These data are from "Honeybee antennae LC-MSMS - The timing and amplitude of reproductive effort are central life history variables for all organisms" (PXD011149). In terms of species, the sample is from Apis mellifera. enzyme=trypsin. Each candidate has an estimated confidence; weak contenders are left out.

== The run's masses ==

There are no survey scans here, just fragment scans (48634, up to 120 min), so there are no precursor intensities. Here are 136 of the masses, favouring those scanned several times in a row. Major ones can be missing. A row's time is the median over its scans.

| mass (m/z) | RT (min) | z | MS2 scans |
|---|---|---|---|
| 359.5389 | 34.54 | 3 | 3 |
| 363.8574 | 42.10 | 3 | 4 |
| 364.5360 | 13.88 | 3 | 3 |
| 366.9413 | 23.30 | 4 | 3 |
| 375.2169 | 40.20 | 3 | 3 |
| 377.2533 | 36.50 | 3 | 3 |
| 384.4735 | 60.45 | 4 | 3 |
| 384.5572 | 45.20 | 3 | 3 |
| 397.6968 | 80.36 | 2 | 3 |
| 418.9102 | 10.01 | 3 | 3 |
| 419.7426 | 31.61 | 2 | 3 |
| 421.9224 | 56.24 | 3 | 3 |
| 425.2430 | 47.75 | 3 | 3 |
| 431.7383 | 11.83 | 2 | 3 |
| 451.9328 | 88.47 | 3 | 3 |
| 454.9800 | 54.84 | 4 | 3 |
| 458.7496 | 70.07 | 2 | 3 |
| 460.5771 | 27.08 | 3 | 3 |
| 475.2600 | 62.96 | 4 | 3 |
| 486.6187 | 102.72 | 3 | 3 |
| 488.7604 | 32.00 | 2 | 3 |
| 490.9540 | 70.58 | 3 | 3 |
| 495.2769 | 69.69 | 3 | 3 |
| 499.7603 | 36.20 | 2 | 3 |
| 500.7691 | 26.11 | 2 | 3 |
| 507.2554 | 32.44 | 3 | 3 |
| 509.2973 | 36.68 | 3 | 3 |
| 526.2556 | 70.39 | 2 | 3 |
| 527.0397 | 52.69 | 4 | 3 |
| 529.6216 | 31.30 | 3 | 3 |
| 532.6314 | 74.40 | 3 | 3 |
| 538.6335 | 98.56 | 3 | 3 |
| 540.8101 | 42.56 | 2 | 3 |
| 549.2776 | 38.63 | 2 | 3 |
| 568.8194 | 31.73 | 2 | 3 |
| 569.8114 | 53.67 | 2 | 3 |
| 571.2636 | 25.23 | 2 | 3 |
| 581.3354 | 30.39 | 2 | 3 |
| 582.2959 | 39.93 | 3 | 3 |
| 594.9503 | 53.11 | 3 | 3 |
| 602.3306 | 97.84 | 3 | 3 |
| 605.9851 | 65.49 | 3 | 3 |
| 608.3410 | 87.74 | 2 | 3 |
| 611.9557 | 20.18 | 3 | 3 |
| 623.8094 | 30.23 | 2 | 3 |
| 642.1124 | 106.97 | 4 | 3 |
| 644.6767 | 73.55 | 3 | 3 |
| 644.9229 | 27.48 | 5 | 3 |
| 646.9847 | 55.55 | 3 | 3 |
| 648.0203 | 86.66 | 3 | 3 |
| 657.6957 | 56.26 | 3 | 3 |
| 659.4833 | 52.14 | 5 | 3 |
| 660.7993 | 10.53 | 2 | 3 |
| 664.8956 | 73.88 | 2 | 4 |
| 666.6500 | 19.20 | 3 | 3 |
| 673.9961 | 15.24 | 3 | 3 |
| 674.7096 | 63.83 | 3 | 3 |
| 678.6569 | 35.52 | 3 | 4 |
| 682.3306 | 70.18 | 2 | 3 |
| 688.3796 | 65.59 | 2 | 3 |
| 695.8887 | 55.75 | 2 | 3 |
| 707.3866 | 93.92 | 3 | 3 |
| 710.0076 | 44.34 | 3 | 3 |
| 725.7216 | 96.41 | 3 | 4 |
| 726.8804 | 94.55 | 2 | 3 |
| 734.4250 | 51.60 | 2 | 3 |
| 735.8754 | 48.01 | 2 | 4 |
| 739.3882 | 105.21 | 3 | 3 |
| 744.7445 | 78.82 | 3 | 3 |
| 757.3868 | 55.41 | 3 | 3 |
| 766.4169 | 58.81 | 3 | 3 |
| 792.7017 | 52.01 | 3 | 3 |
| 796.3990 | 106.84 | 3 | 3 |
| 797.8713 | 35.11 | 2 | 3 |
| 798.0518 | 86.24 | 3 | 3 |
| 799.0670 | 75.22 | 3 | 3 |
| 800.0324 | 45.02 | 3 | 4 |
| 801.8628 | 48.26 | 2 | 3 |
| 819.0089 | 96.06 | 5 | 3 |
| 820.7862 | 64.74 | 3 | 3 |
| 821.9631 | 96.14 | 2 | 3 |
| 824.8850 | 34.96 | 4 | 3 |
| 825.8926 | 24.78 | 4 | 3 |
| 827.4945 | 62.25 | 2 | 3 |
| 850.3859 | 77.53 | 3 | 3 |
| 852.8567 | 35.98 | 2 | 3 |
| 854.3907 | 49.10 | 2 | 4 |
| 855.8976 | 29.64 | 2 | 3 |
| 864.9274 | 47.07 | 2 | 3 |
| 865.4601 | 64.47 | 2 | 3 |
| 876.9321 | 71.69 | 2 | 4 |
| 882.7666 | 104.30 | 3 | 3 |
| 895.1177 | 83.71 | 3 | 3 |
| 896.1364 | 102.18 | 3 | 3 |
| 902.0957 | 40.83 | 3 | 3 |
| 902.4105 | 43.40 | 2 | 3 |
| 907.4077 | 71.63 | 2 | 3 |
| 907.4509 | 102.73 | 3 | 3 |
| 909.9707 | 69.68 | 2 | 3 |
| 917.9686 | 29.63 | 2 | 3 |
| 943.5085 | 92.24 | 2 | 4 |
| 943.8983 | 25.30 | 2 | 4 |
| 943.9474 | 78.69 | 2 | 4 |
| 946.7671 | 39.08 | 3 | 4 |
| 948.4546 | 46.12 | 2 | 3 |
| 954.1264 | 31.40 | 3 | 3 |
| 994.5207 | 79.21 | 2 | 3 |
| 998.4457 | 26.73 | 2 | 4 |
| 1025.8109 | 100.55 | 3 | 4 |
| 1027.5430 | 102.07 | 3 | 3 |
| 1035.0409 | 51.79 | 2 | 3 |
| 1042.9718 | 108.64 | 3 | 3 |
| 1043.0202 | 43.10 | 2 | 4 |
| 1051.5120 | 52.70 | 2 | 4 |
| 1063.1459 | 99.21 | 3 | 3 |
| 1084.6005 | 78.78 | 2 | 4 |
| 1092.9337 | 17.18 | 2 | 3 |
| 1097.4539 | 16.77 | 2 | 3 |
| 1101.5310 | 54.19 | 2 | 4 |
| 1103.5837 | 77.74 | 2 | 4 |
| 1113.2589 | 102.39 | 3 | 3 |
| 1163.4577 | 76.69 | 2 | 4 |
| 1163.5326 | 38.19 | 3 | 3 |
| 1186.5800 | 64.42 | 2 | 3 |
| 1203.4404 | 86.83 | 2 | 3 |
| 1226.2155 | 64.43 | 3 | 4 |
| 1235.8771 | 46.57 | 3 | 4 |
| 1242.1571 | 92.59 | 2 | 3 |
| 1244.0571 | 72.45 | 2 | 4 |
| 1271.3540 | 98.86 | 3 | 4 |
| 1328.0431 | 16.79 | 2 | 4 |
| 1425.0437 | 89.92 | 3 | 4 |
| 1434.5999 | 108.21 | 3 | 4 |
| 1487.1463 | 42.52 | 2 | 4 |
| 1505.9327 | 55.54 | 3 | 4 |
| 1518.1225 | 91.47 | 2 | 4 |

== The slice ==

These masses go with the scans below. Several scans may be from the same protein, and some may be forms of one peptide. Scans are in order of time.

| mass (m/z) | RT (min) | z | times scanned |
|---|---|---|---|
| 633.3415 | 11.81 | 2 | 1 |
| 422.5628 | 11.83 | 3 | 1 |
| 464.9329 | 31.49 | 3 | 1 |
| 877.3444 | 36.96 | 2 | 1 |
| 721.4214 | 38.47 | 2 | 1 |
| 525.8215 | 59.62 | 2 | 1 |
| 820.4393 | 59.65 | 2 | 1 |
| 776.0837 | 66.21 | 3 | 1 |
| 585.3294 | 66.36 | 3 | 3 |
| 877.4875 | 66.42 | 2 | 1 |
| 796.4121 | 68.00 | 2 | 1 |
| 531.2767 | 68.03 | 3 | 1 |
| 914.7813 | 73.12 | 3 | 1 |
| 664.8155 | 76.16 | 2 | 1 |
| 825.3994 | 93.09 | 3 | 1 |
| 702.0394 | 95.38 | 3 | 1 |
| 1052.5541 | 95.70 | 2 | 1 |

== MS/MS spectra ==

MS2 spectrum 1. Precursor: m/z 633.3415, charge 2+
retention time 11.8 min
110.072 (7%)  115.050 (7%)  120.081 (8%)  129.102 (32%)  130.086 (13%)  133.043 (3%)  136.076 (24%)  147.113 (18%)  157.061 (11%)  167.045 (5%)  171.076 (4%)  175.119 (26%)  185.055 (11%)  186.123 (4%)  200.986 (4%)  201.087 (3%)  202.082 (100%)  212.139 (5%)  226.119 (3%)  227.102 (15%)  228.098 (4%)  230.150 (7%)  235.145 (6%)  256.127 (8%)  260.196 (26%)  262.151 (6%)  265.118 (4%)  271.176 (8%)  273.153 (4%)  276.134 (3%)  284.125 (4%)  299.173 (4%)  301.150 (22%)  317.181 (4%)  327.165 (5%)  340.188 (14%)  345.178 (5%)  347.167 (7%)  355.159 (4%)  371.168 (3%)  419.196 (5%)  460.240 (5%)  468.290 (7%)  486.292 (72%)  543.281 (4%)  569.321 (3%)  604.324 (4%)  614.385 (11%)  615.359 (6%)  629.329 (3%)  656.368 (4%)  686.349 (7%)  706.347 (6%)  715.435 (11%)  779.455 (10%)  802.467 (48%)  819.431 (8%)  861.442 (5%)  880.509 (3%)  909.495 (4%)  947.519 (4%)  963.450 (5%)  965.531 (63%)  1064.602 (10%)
Proposed sequence: SNVYSTKPEIK (0.99)
Source protein: Dolichyl-diphosphooligosaccharide--protein glycosyltransferase subunit 2 (LOC412045, A0A7M7LQ41)
Interpreted peaks:
147.113,y1
260.196,y2
486.292,y4
614.385,y5
715.435,y6
802.467,y7
965.531,y8
1064.602,y9
202.082,b2
301.150,b3
129.102,y1-H2O
130.086,y1-NH3
947.519,y8-H2O
185.055,b2-NH3
284.125,b3-NH3
273.153,a3
212.139,internal TK-H2O
227.102,internal PE
230.150,internal TK
299.173,internal STK-H2O
317.181,internal STK
340.188,internal PEI
136.076,imm(Y)

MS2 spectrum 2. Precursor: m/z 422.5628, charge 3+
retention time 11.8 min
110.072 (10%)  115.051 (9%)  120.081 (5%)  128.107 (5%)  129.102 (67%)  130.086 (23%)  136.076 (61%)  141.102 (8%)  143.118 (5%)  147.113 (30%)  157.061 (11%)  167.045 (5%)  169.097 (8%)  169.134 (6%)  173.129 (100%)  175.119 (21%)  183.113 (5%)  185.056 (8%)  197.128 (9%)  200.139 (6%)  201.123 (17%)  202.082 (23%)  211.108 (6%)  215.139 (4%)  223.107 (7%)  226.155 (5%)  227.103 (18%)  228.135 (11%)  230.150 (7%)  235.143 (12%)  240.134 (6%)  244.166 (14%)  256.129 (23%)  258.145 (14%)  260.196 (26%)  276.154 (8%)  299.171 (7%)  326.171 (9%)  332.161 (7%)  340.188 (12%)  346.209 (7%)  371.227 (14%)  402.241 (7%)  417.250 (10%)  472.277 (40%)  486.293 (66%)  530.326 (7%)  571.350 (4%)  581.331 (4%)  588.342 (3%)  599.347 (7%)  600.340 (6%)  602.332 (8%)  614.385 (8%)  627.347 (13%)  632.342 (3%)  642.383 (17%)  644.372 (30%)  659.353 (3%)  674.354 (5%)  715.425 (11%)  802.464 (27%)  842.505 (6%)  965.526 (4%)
Same neutral mass as scan 1, at another charge and at about the same time. Recurring here: that scan's b2, y1, y2, y4, y5, y6, y7 and y8.
Proposed sequence: SNVYSTKPEIK (0.99)
Source protein: Dolichyl-diphosphooligosaccharide--protein glycosyltransferase subunit 2 (LOC412045, A0A7M7LQ41)
Interpreted peaks:
147.113,y1
260.196,y2
486.293,y4
614.385,y5
715.425,y6
802.464,y7
965.526,y8
202.082,b2
129.102,y1-H2O
130.086,y1-NH3
371.227,y3-H2O
185.056,b2-NH3
340.188,internal PEI
136.076,imm(Y)

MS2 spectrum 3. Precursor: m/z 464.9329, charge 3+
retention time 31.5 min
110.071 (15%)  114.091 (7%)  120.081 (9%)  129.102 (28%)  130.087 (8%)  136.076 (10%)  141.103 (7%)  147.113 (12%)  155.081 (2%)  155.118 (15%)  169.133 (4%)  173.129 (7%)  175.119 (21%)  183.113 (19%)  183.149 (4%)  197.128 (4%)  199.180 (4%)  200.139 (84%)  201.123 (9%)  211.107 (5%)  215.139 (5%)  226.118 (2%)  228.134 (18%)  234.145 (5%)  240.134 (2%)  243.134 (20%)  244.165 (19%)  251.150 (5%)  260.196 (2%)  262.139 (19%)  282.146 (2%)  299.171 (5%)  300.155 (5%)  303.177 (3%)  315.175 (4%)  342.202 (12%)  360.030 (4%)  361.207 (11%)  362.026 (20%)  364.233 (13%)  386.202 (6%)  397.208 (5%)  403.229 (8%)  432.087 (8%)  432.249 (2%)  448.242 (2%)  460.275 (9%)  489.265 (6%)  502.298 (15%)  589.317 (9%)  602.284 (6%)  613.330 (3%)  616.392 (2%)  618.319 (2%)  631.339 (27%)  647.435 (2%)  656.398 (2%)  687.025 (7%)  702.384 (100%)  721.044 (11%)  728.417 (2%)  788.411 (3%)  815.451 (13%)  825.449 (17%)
Proposed sequence: ILHLLGQEGPTSK (0.90)
Source protein: Coatomer subunit gamma (412083, A0A7M7GMC3)
Interpreted peaks:
147.113,y1
234.145,y2
432.249,y4
489.265,y5
618.319,y6
364.233,b3
647.435,b6
129.102,y1-H2O
130.087,y1-NH3
631.339,y12-H2O²⁺
199.180,a2
110.071,imm(H)

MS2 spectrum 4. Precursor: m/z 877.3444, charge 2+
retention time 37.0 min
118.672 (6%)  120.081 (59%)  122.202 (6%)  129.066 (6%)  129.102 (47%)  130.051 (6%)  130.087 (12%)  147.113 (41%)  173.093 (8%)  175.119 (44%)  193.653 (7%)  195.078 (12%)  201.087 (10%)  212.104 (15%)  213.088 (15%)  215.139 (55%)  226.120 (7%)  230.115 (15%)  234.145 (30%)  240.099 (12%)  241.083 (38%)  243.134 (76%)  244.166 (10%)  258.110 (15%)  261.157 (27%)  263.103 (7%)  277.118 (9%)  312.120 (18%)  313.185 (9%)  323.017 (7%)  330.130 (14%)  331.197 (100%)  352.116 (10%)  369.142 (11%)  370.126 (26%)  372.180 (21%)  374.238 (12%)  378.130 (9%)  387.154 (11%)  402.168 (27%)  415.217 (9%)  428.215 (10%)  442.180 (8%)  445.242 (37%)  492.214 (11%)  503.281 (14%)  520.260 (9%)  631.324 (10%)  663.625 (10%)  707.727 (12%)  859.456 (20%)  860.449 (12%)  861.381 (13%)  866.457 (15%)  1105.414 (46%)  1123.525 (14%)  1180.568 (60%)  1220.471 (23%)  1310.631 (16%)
Proposed sequence: QEEFDDEDDWNPSK (0.99)
Source protein: Importin subunit beta-1 isoform X1 (LOC410447, A0A7M7GQZ3)
Interpreted peaks:
147.113,y1
234.145,y2
331.197,y3
445.242,y4
631.324,y5
861.381,y7
1220.471,y10
258.110,b2
387.154,b3
129.102,y1-H2O
130.087,y1-NH3
313.185,y3-H2O
428.215,y4-NH3
240.099,b2-H2O
241.083,b2-NH3
369.142,b3-H2O
370.126,b3-NH3
230.115,a2
378.130,internal FDD
120.081,imm(F)

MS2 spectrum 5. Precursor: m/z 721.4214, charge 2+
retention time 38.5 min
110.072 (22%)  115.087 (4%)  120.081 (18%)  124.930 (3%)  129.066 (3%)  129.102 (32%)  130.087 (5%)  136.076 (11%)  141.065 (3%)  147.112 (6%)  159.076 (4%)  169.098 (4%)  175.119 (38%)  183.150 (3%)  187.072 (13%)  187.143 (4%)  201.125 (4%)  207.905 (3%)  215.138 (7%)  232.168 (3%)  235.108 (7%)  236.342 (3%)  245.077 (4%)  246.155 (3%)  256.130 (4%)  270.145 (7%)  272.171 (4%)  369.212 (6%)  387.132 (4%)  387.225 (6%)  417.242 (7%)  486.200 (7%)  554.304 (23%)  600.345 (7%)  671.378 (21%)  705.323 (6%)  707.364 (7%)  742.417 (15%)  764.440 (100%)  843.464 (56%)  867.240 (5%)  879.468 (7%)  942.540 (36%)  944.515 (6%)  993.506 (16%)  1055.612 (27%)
Proposed sequence: LSSVLVTAAASPVAR (0.99)
Source protein: Importin subunit beta-1 isoform X1 (LOC410447, A0A7M7GQZ3)
Interpreted peaks:
175.119,y1
246.155,y2
600.345,y6
671.378,y7
742.417,y8
843.464,y9
942.540,y10
1055.612,y11
201.125,b2
387.225,b4
270.145,b3-H2O
369.212,b4-H2O
256.130,internal ASP
Further peaks fit a co-eluting peptide: ADDFNDPIHLER/2 at m/z 721.34, with b2 187.072, y3 417.242, y4 554.304, y6 764.440, y7 879.468, y8 993.506

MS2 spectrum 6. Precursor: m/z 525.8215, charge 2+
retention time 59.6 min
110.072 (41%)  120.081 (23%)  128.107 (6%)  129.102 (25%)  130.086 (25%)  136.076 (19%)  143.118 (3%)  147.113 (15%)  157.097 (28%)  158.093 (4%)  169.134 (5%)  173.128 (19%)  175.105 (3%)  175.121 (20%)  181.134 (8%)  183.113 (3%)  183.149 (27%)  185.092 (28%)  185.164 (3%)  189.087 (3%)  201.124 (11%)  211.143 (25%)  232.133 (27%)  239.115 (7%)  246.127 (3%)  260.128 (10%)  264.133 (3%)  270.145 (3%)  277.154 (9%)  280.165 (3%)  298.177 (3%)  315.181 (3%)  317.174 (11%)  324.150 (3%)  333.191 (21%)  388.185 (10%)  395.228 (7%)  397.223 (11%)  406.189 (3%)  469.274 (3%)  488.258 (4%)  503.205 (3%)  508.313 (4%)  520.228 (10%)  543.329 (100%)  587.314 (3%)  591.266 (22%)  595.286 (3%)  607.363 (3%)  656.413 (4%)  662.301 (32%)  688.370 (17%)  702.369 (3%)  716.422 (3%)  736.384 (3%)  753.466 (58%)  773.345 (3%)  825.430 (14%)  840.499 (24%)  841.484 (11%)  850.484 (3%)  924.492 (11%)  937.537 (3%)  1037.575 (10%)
Proposed sequence: IPSPIPLWK (0.99)
Source protein: Transmembrane protein 256 homolog (LOC552441, A0A7M7L5R9)
Interpreted peaks:
147.113,y1
333.191,y2
543.329,y4
656.413,y5
753.466,y6
840.499,y7
469.274,y8²⁺
211.143,b2
298.177,b3
395.228,b4
508.313,b5
129.102,y1-H2O
130.086,y1-NH3
315.181,y2-H2O
280.165,b3-H2O
183.149,a2
397.223,internal PLW
607.363,internal PIPLW

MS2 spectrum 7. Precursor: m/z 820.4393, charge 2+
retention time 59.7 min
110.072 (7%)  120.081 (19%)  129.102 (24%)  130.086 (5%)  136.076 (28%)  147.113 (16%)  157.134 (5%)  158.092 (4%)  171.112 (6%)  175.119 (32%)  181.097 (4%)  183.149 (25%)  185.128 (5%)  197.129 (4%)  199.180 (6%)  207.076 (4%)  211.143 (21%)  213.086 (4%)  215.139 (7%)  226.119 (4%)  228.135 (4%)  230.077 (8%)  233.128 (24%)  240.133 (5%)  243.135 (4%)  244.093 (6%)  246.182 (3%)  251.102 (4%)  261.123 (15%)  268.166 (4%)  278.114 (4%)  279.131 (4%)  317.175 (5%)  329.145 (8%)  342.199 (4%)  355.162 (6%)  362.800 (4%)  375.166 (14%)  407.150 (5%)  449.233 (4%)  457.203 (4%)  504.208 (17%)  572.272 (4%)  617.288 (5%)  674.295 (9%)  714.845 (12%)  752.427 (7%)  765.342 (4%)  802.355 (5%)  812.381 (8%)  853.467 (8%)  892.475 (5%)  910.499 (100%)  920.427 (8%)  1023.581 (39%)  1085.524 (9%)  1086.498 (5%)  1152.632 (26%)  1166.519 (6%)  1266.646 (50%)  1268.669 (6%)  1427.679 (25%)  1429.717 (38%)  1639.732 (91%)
Proposed sequence: LPYNELGTTYTVLR (0.99)
Source protein: Coatomer subunit gamma (412083, A0A7M7GMC3)
Interpreted peaks:
175.119,y1
752.427,y6
853.467,y7
910.499,y8
1023.581,y9
1152.632,y10
1266.646,y11
1429.717,y12
211.143,b2
617.288,b5
158.092,y1-NH3
892.475,y8-H2O
183.149,a2
171.112,internal LG
215.139,internal EL-CO
233.128,internal PY-CO
243.135,internal EL
244.093,internal NE
261.123,internal PY
278.114,internal YN
375.166,internal PYN
504.208,internal PYNE
136.076,imm(Y)

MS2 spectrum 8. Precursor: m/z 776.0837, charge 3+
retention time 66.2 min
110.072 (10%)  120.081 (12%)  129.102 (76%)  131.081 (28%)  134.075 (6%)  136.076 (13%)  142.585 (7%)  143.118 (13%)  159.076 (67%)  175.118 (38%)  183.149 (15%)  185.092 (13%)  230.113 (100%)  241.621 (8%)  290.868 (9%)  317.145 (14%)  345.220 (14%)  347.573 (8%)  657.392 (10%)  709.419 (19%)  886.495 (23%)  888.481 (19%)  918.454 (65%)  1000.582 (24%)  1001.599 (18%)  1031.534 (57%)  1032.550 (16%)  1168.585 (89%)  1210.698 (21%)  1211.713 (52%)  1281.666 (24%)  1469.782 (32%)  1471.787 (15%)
Proposed sequence: SAAVSSAALVSTLHLTNVSGDVAR (0.90)
Source protein: Coatomer subunit gamma (412083, A0A7M7GMC3)
Interpreted peaks:
175.118,y1
345.220,y3
918.454,y9
1031.534,y10
1168.585,y11
1281.666,y12
1469.782,y14
159.076,b2
230.113,b3
1032.550,b22-NH3²⁺
131.081,a2
317.145,internal SSAA
110.072,imm(H)

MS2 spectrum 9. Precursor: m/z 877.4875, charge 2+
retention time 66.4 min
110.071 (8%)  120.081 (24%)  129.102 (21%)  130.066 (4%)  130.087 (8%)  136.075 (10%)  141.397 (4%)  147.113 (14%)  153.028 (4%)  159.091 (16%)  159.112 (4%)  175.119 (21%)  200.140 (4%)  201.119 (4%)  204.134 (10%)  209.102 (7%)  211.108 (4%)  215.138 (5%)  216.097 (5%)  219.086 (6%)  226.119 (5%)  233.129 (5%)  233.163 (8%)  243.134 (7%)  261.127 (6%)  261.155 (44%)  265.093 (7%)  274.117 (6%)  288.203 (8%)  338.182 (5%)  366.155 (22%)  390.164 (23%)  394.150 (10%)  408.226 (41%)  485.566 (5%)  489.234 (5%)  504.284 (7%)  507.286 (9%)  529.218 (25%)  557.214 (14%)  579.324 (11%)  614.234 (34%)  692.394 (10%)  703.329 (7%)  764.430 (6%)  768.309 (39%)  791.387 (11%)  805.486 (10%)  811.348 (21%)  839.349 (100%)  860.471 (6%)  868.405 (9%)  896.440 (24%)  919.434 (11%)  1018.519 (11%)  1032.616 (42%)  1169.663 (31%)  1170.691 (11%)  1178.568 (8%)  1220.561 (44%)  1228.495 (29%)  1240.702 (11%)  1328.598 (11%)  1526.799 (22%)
Proposed sequence: VQSGAAAHNLLLSGIFR (0.90)
Source protein: Coatomer subunit gamma (412083, A0A7M7GMC3)
Interpreted peaks:
175.119,y1
579.324,y5
692.394,y6
805.486,y7
1032.616,y9
1169.663,y10
1240.702,y11
211.108,b2-NH3
200.140,a2
110.071,imm(H)
120.081,imm(F)

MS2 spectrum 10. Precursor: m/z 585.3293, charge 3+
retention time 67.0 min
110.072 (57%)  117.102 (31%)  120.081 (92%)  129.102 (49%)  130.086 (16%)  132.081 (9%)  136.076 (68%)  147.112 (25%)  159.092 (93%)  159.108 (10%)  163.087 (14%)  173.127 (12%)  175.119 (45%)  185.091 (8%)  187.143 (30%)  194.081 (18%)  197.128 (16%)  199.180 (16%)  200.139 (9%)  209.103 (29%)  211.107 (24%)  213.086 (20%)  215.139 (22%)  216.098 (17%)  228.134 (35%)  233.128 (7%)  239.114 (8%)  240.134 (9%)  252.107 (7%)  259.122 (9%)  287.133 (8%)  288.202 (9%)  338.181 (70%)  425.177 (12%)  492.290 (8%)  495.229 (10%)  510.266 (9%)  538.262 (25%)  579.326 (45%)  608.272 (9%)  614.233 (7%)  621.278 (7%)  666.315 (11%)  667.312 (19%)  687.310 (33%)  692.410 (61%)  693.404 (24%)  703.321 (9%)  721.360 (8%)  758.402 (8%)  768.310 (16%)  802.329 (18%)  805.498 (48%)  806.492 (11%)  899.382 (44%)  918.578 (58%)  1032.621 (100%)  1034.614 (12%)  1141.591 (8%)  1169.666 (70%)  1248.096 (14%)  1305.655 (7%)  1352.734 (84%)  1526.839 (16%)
Same neutral mass as scan 9, at another charge. Shared peaks include that scan's y1, y5, y6, y7 and y9.
Proposed sequence: VQSGAAAHNLLLSGIFR (0.99)
Source protein: Coatomer subunit gamma (412083, A0A7M7GMC3)
Interpreted peaks:
175.119,y1
492.290,y4
579.326,y5
692.410,y6
805.498,y7
918.578,y8
1032.621,y9
1526.839,y15
228.134,b2
211.107,b2-NH3
200.139,a2
216.098,internal SGA
287.133,internal SGAA
110.072,imm(H)
120.081,imm(F)

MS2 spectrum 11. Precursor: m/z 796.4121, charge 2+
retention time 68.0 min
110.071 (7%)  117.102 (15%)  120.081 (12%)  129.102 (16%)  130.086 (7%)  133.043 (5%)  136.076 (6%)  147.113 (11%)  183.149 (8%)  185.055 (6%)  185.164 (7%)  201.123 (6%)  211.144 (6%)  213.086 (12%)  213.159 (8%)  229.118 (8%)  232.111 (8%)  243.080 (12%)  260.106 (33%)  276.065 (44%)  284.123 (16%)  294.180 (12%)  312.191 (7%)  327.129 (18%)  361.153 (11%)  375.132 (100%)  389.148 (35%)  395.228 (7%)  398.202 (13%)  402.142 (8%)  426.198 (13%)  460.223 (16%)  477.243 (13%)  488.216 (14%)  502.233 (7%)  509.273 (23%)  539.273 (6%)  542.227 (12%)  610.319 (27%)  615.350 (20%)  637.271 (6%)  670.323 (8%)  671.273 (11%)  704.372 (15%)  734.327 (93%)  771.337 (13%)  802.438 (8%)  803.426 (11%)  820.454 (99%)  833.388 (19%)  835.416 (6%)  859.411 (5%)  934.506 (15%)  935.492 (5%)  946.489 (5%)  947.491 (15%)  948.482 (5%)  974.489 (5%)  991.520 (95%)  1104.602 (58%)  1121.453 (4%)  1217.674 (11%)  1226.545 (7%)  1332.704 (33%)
Proposed sequence: VC(cam)DILGNPLTNTFK (0.99)
Source protein: Dolichyl-diphosphooligosaccharide--protein glycosyltransferase subunit 2 (LOC412045, A0A7M7LQ41)
Interpreted peaks:
147.113,y1
294.180,y2
395.228,y3
509.273,y4
610.319,y5
820.454,y7
991.520,y9
1104.602,y10
1332.704,y12
260.106,b2
375.132,b3
488.216,b4
129.102,y1-H2O
130.086,y1-NH3
802.438,y7-H2O
803.426,y7-NH3
974.489,y9-NH3
232.111,a2
460.223,a4
183.149,internal PL-CO
201.123,internal DI-CO
211.144,internal PL
229.118,internal DI
276.065,internal C(cam)D
312.191,internal PLT
389.148,internal C(cam)DI
502.233,internal C(cam)DIL
120.081,imm(F)
133.043,imm(C(cam))

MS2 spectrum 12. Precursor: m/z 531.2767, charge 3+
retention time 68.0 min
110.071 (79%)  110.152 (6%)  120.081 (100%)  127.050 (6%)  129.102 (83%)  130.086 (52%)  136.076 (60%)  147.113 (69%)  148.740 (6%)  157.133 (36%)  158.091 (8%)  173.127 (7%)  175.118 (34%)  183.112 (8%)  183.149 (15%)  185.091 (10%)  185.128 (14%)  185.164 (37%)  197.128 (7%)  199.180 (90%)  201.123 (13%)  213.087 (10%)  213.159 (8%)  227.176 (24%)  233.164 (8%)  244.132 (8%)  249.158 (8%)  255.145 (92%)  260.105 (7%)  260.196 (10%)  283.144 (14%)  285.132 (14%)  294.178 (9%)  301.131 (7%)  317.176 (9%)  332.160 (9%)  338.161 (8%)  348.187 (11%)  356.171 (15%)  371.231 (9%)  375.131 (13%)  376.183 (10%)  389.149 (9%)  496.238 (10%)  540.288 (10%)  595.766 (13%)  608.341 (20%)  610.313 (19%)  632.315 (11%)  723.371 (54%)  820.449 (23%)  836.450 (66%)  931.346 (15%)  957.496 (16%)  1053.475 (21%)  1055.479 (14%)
Same neutral mass as scan 11, in a different charge state and at about the same time. Recurring here: scan 11's b2, b3, y1, y2, y5 and y7.
Proposed sequence: VC(cam)DILGNPLTNTFK (0.90)
Source protein: Dolichyl-diphosphooligosaccharide--protein glycosyltransferase subunit 2 (LOC412045, A0A7M7LQ41)
Interpreted peaks:
147.113,y1
294.178,y2
610.313,y5
820.449,y7
260.105,b2
375.131,b3
129.102,y1-H2O
130.086,y1-NH3
120.081,imm(F)

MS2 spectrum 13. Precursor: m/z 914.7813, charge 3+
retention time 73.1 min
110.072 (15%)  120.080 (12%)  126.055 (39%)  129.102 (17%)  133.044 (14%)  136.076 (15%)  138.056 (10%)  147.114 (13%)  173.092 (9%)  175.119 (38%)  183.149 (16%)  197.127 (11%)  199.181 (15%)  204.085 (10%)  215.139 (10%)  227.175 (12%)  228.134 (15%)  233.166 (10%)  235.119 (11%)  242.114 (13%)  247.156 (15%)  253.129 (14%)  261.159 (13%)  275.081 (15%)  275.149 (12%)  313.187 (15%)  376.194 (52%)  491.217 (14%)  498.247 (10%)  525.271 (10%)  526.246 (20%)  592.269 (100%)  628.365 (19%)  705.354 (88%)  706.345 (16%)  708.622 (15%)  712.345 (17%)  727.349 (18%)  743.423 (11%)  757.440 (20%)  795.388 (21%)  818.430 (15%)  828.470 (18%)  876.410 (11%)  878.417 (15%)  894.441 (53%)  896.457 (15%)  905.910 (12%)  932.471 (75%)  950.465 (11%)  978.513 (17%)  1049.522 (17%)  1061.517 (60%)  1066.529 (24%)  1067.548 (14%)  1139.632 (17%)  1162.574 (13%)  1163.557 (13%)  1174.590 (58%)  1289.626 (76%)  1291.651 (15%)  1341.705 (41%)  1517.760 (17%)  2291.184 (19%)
Proposed sequence: VAMSHPTAVTAC(cam)NLDLENLITDSNR (0.99)
Source protein: Coatomer subunit gamma (412083, A0A7M7GMC3)
Interpreted peaks:
175.119,y1
376.194,y3
491.217,y4
592.269,y5
705.354,y6
818.430,y7
932.471,y8
1061.517,y9
1174.590,y10
1289.626,y11
526.246,b5
795.388,b8
894.441,b9
498.247,b10²⁺
1066.529,b11
727.349,b14²⁺
905.910,b17²⁺
706.345,b7-H2O
173.092,internal TA
197.127,internal IT-H2O
199.181,internal LI-CO
215.139,internal IT
227.175,internal LI
228.134,internal NL
235.119,internal HP
275.081,internal C(cam)N
110.072,imm(H)
133.044,imm(C(cam))

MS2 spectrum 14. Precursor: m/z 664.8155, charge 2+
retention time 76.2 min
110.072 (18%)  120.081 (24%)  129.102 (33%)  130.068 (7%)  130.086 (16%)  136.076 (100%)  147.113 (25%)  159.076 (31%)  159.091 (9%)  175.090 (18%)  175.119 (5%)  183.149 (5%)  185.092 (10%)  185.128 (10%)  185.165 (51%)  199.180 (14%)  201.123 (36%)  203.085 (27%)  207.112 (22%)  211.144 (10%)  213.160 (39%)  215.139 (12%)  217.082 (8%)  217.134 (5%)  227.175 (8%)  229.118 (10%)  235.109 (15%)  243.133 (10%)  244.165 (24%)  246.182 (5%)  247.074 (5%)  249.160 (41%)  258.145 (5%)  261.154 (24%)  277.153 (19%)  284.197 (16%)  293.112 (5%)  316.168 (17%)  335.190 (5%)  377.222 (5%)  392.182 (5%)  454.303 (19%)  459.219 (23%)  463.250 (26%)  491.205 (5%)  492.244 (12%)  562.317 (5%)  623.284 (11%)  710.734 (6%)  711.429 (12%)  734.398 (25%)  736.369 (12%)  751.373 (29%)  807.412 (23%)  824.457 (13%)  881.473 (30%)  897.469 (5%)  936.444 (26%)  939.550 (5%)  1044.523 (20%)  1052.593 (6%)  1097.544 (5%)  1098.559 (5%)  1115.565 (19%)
Proposed sequence: SAAYEALMDMVK (0.99)
Source protein: Importin subunit beta-1 isoform X1 (LOC410447, A0A7M7GQZ3)
Interpreted peaks:
147.113,y1
246.182,y2
377.222,y3
492.244,y4
623.284,y5
736.369,y6
807.412,y7
936.444,y8
159.076,b2
129.102,y1-H2O
130.086,y1-NH3
316.168,internal ALM
136.076,imm(Y)

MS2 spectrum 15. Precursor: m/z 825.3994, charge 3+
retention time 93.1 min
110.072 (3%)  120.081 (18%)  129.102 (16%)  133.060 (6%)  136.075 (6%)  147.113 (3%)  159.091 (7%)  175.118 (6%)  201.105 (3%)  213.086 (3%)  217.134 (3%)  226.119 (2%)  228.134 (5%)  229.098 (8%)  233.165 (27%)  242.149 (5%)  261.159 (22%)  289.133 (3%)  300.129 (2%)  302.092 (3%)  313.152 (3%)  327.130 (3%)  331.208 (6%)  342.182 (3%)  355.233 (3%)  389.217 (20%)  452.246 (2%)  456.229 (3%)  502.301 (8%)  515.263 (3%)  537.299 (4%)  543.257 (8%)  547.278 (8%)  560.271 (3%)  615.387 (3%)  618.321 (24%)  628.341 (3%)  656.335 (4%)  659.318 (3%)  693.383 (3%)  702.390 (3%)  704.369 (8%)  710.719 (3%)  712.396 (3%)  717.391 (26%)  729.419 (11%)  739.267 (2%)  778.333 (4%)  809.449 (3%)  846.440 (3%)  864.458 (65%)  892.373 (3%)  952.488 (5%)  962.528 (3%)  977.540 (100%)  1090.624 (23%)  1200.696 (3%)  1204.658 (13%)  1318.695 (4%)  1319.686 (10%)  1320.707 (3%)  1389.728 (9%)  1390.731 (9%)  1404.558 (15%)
Proposed sequence: unknown
A peptide near this m/z would explain some peaks: LFANNILFVASEVGR/2 at m/z 825.45, with y1 175.118, b2 261.159, y3 331.208, y6 618.321, y7 717.391, y8 864.458, y9 977.540, y10 1090.624

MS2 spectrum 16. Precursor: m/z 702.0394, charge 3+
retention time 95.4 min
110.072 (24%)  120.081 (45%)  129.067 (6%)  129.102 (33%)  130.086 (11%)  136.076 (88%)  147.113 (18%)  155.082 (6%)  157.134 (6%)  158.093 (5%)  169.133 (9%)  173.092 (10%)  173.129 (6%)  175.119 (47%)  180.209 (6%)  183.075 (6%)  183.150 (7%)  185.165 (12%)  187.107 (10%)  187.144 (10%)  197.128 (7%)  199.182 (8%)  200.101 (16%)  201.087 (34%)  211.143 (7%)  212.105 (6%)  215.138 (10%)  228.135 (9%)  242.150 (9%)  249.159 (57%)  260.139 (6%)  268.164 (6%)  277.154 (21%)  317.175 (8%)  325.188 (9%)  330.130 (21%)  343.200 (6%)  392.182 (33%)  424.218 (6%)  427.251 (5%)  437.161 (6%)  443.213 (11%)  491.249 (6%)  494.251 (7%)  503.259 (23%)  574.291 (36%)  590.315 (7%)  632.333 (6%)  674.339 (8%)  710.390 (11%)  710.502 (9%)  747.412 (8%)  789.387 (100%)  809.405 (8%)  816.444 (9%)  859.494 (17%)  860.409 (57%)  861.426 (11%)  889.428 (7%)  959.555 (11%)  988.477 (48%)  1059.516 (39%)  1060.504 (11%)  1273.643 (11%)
Proposed sequence: YLDVVLQTLAQASQANVDR (0.99)
Source protein: Importin subunit beta-1 isoform X1 (LOC410447, A0A7M7GQZ3)
Interpreted peaks:
175.119,y1
503.259,y4
574.291,y5
789.387,y7
860.409,y8
988.477,y9
1059.516,y10
1273.643,y12
277.154,b2
392.182,b3
491.249,b4
590.315,b5
158.093,y1-NH3
249.159,a2
187.144,internal TL-CO
197.128,internal TL-H2O
200.101,internal AQ
215.138,internal TL
242.150,internal LQ
325.188,internal LQT-H2O
343.200,internal LQT
136.076,imm(Y)

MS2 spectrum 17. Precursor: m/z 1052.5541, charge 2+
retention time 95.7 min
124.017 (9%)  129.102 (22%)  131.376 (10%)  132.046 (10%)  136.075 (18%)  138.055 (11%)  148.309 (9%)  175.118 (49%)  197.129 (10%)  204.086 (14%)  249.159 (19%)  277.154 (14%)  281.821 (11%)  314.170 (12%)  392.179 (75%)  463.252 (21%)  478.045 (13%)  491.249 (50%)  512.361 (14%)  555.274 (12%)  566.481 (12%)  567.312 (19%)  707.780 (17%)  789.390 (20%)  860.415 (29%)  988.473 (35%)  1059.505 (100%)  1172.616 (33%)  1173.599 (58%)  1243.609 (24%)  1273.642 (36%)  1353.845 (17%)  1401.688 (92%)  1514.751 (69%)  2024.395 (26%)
Same neutral mass as scan 16, in a different charge state and at about the same time. Shared peaks include that scan's b3, b4, y1, y7, y8, y9, y10 and y12.
Proposed sequence: YLDVVLQTLAQASQANVDR (0.99)
Source protein: Importin subunit beta-1 isoform X1 (LOC410447, A0A7M7GQZ3)
Interpreted peaks:
175.118,y1
789.390,y7
860.415,y8
988.473,y9
1059.505,y10
1172.616,y11
1273.642,y12
1401.688,y13
277.154,b2
392.179,b3
491.249,b4
249.159,a2
463.252,a4
314.170,internal DVV
136.075,imm(Y)

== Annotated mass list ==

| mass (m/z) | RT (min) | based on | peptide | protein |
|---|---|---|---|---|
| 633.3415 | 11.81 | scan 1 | SNVYSTKPEIK | Dolichyl-diphosphooligosaccharide--protein glycosyltransferase subunit 2 (A0A7M7LQ41) |
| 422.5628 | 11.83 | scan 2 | SNVYSTKPEIK | Dolichyl-diphosphooligosaccharide--protein glycosyltransferase subunit 2 (A0A7M7LQ41) |
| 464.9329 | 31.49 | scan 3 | ILHLLGQEGPTSK | Coatomer subunit gamma (A0A7M7GMC3) |
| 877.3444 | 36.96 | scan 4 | QEEFDDEDDWNPSK | Importin subunit beta-1 isoform X1 (A0A7M7GQZ3) |
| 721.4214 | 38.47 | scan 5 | LSSVLVTAAASPVAR | Importin subunit beta-1 isoform X1 (A0A7M7GQZ3) |
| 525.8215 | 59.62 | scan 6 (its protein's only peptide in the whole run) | IPSPIPLWK | Transmembrane protein 256 homolog (A0A7M7L5R9) (rests on one peptide) |
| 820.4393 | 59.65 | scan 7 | LPYNELGTTYTVLR | Coatomer subunit gamma (A0A7M7GMC3) |
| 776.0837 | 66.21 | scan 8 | SAAVSSAALVSTLHLTNVSGDVAR | Coatomer subunit gamma (A0A7M7GMC3) |
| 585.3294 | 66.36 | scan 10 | VQSGAAAHNLLLSGIFR | Coatomer subunit gamma (A0A7M7GMC3) |
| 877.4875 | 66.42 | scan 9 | VQSGAAAHNLLLSGIFR | Coatomer subunit gamma (A0A7M7GMC3) |
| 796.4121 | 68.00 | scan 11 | VC(cam)DILGNPLTNTFK | Dolichyl-diphosphooligosaccharide--protein glycosyltransferase subunit 2 (A0A7M7LQ41) |
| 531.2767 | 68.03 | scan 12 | VC(cam)DILGNPLTNTFK | Dolichyl-diphosphooligosaccharide--protein glycosyltransferase subunit 2 (A0A7M7LQ41) |
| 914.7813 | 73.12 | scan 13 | VAMSHPTAVTAC(cam)NLDLENLITDSNR | Coatomer subunit gamma (A0A7M7GMC3) |
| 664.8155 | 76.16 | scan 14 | SAAYEALMDMVK | Importin subunit beta-1 isoform X1 (A0A7M7GQZ3) |
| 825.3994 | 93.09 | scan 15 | unknown | - |
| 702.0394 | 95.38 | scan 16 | YLDVVLQTLAQASQANVDR | Importin subunit beta-1 isoform X1 (A0A7M7GQZ3) |
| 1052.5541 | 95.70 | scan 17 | YLDVVLQTLAQASQANVDR | Importin subunit beta-1 isoform X1 (A0A7M7GQZ3) |

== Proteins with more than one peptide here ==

- Scans 1, 2, 11 and 12: 2 peptides of Dolichyl-diphosphooligosaccharide--protein glycosyltransferase subunit 2 (LOC412045, A0A7M7LQ41). These scans cover residues 322-335 and 558-568 of its 672 residues.
- Scans 3, 7, 8, 9, 10 and 13: 5 peptides of Coatomer subunit gamma (412083, A0A7M7GMC3). These scans cover residues 175-198, 335-359, 476-488, 717-730 and 843-859 of its 899 residues.
- Scans 4, 5, 14, 16 and 17: 4 peptides of Importin subunit beta-1 isoform X1 (LOC410447, A0A7M7GQZ3). These scans cover residues 47-61, 340-353, 532-543 and 738-756 of its 906 residues.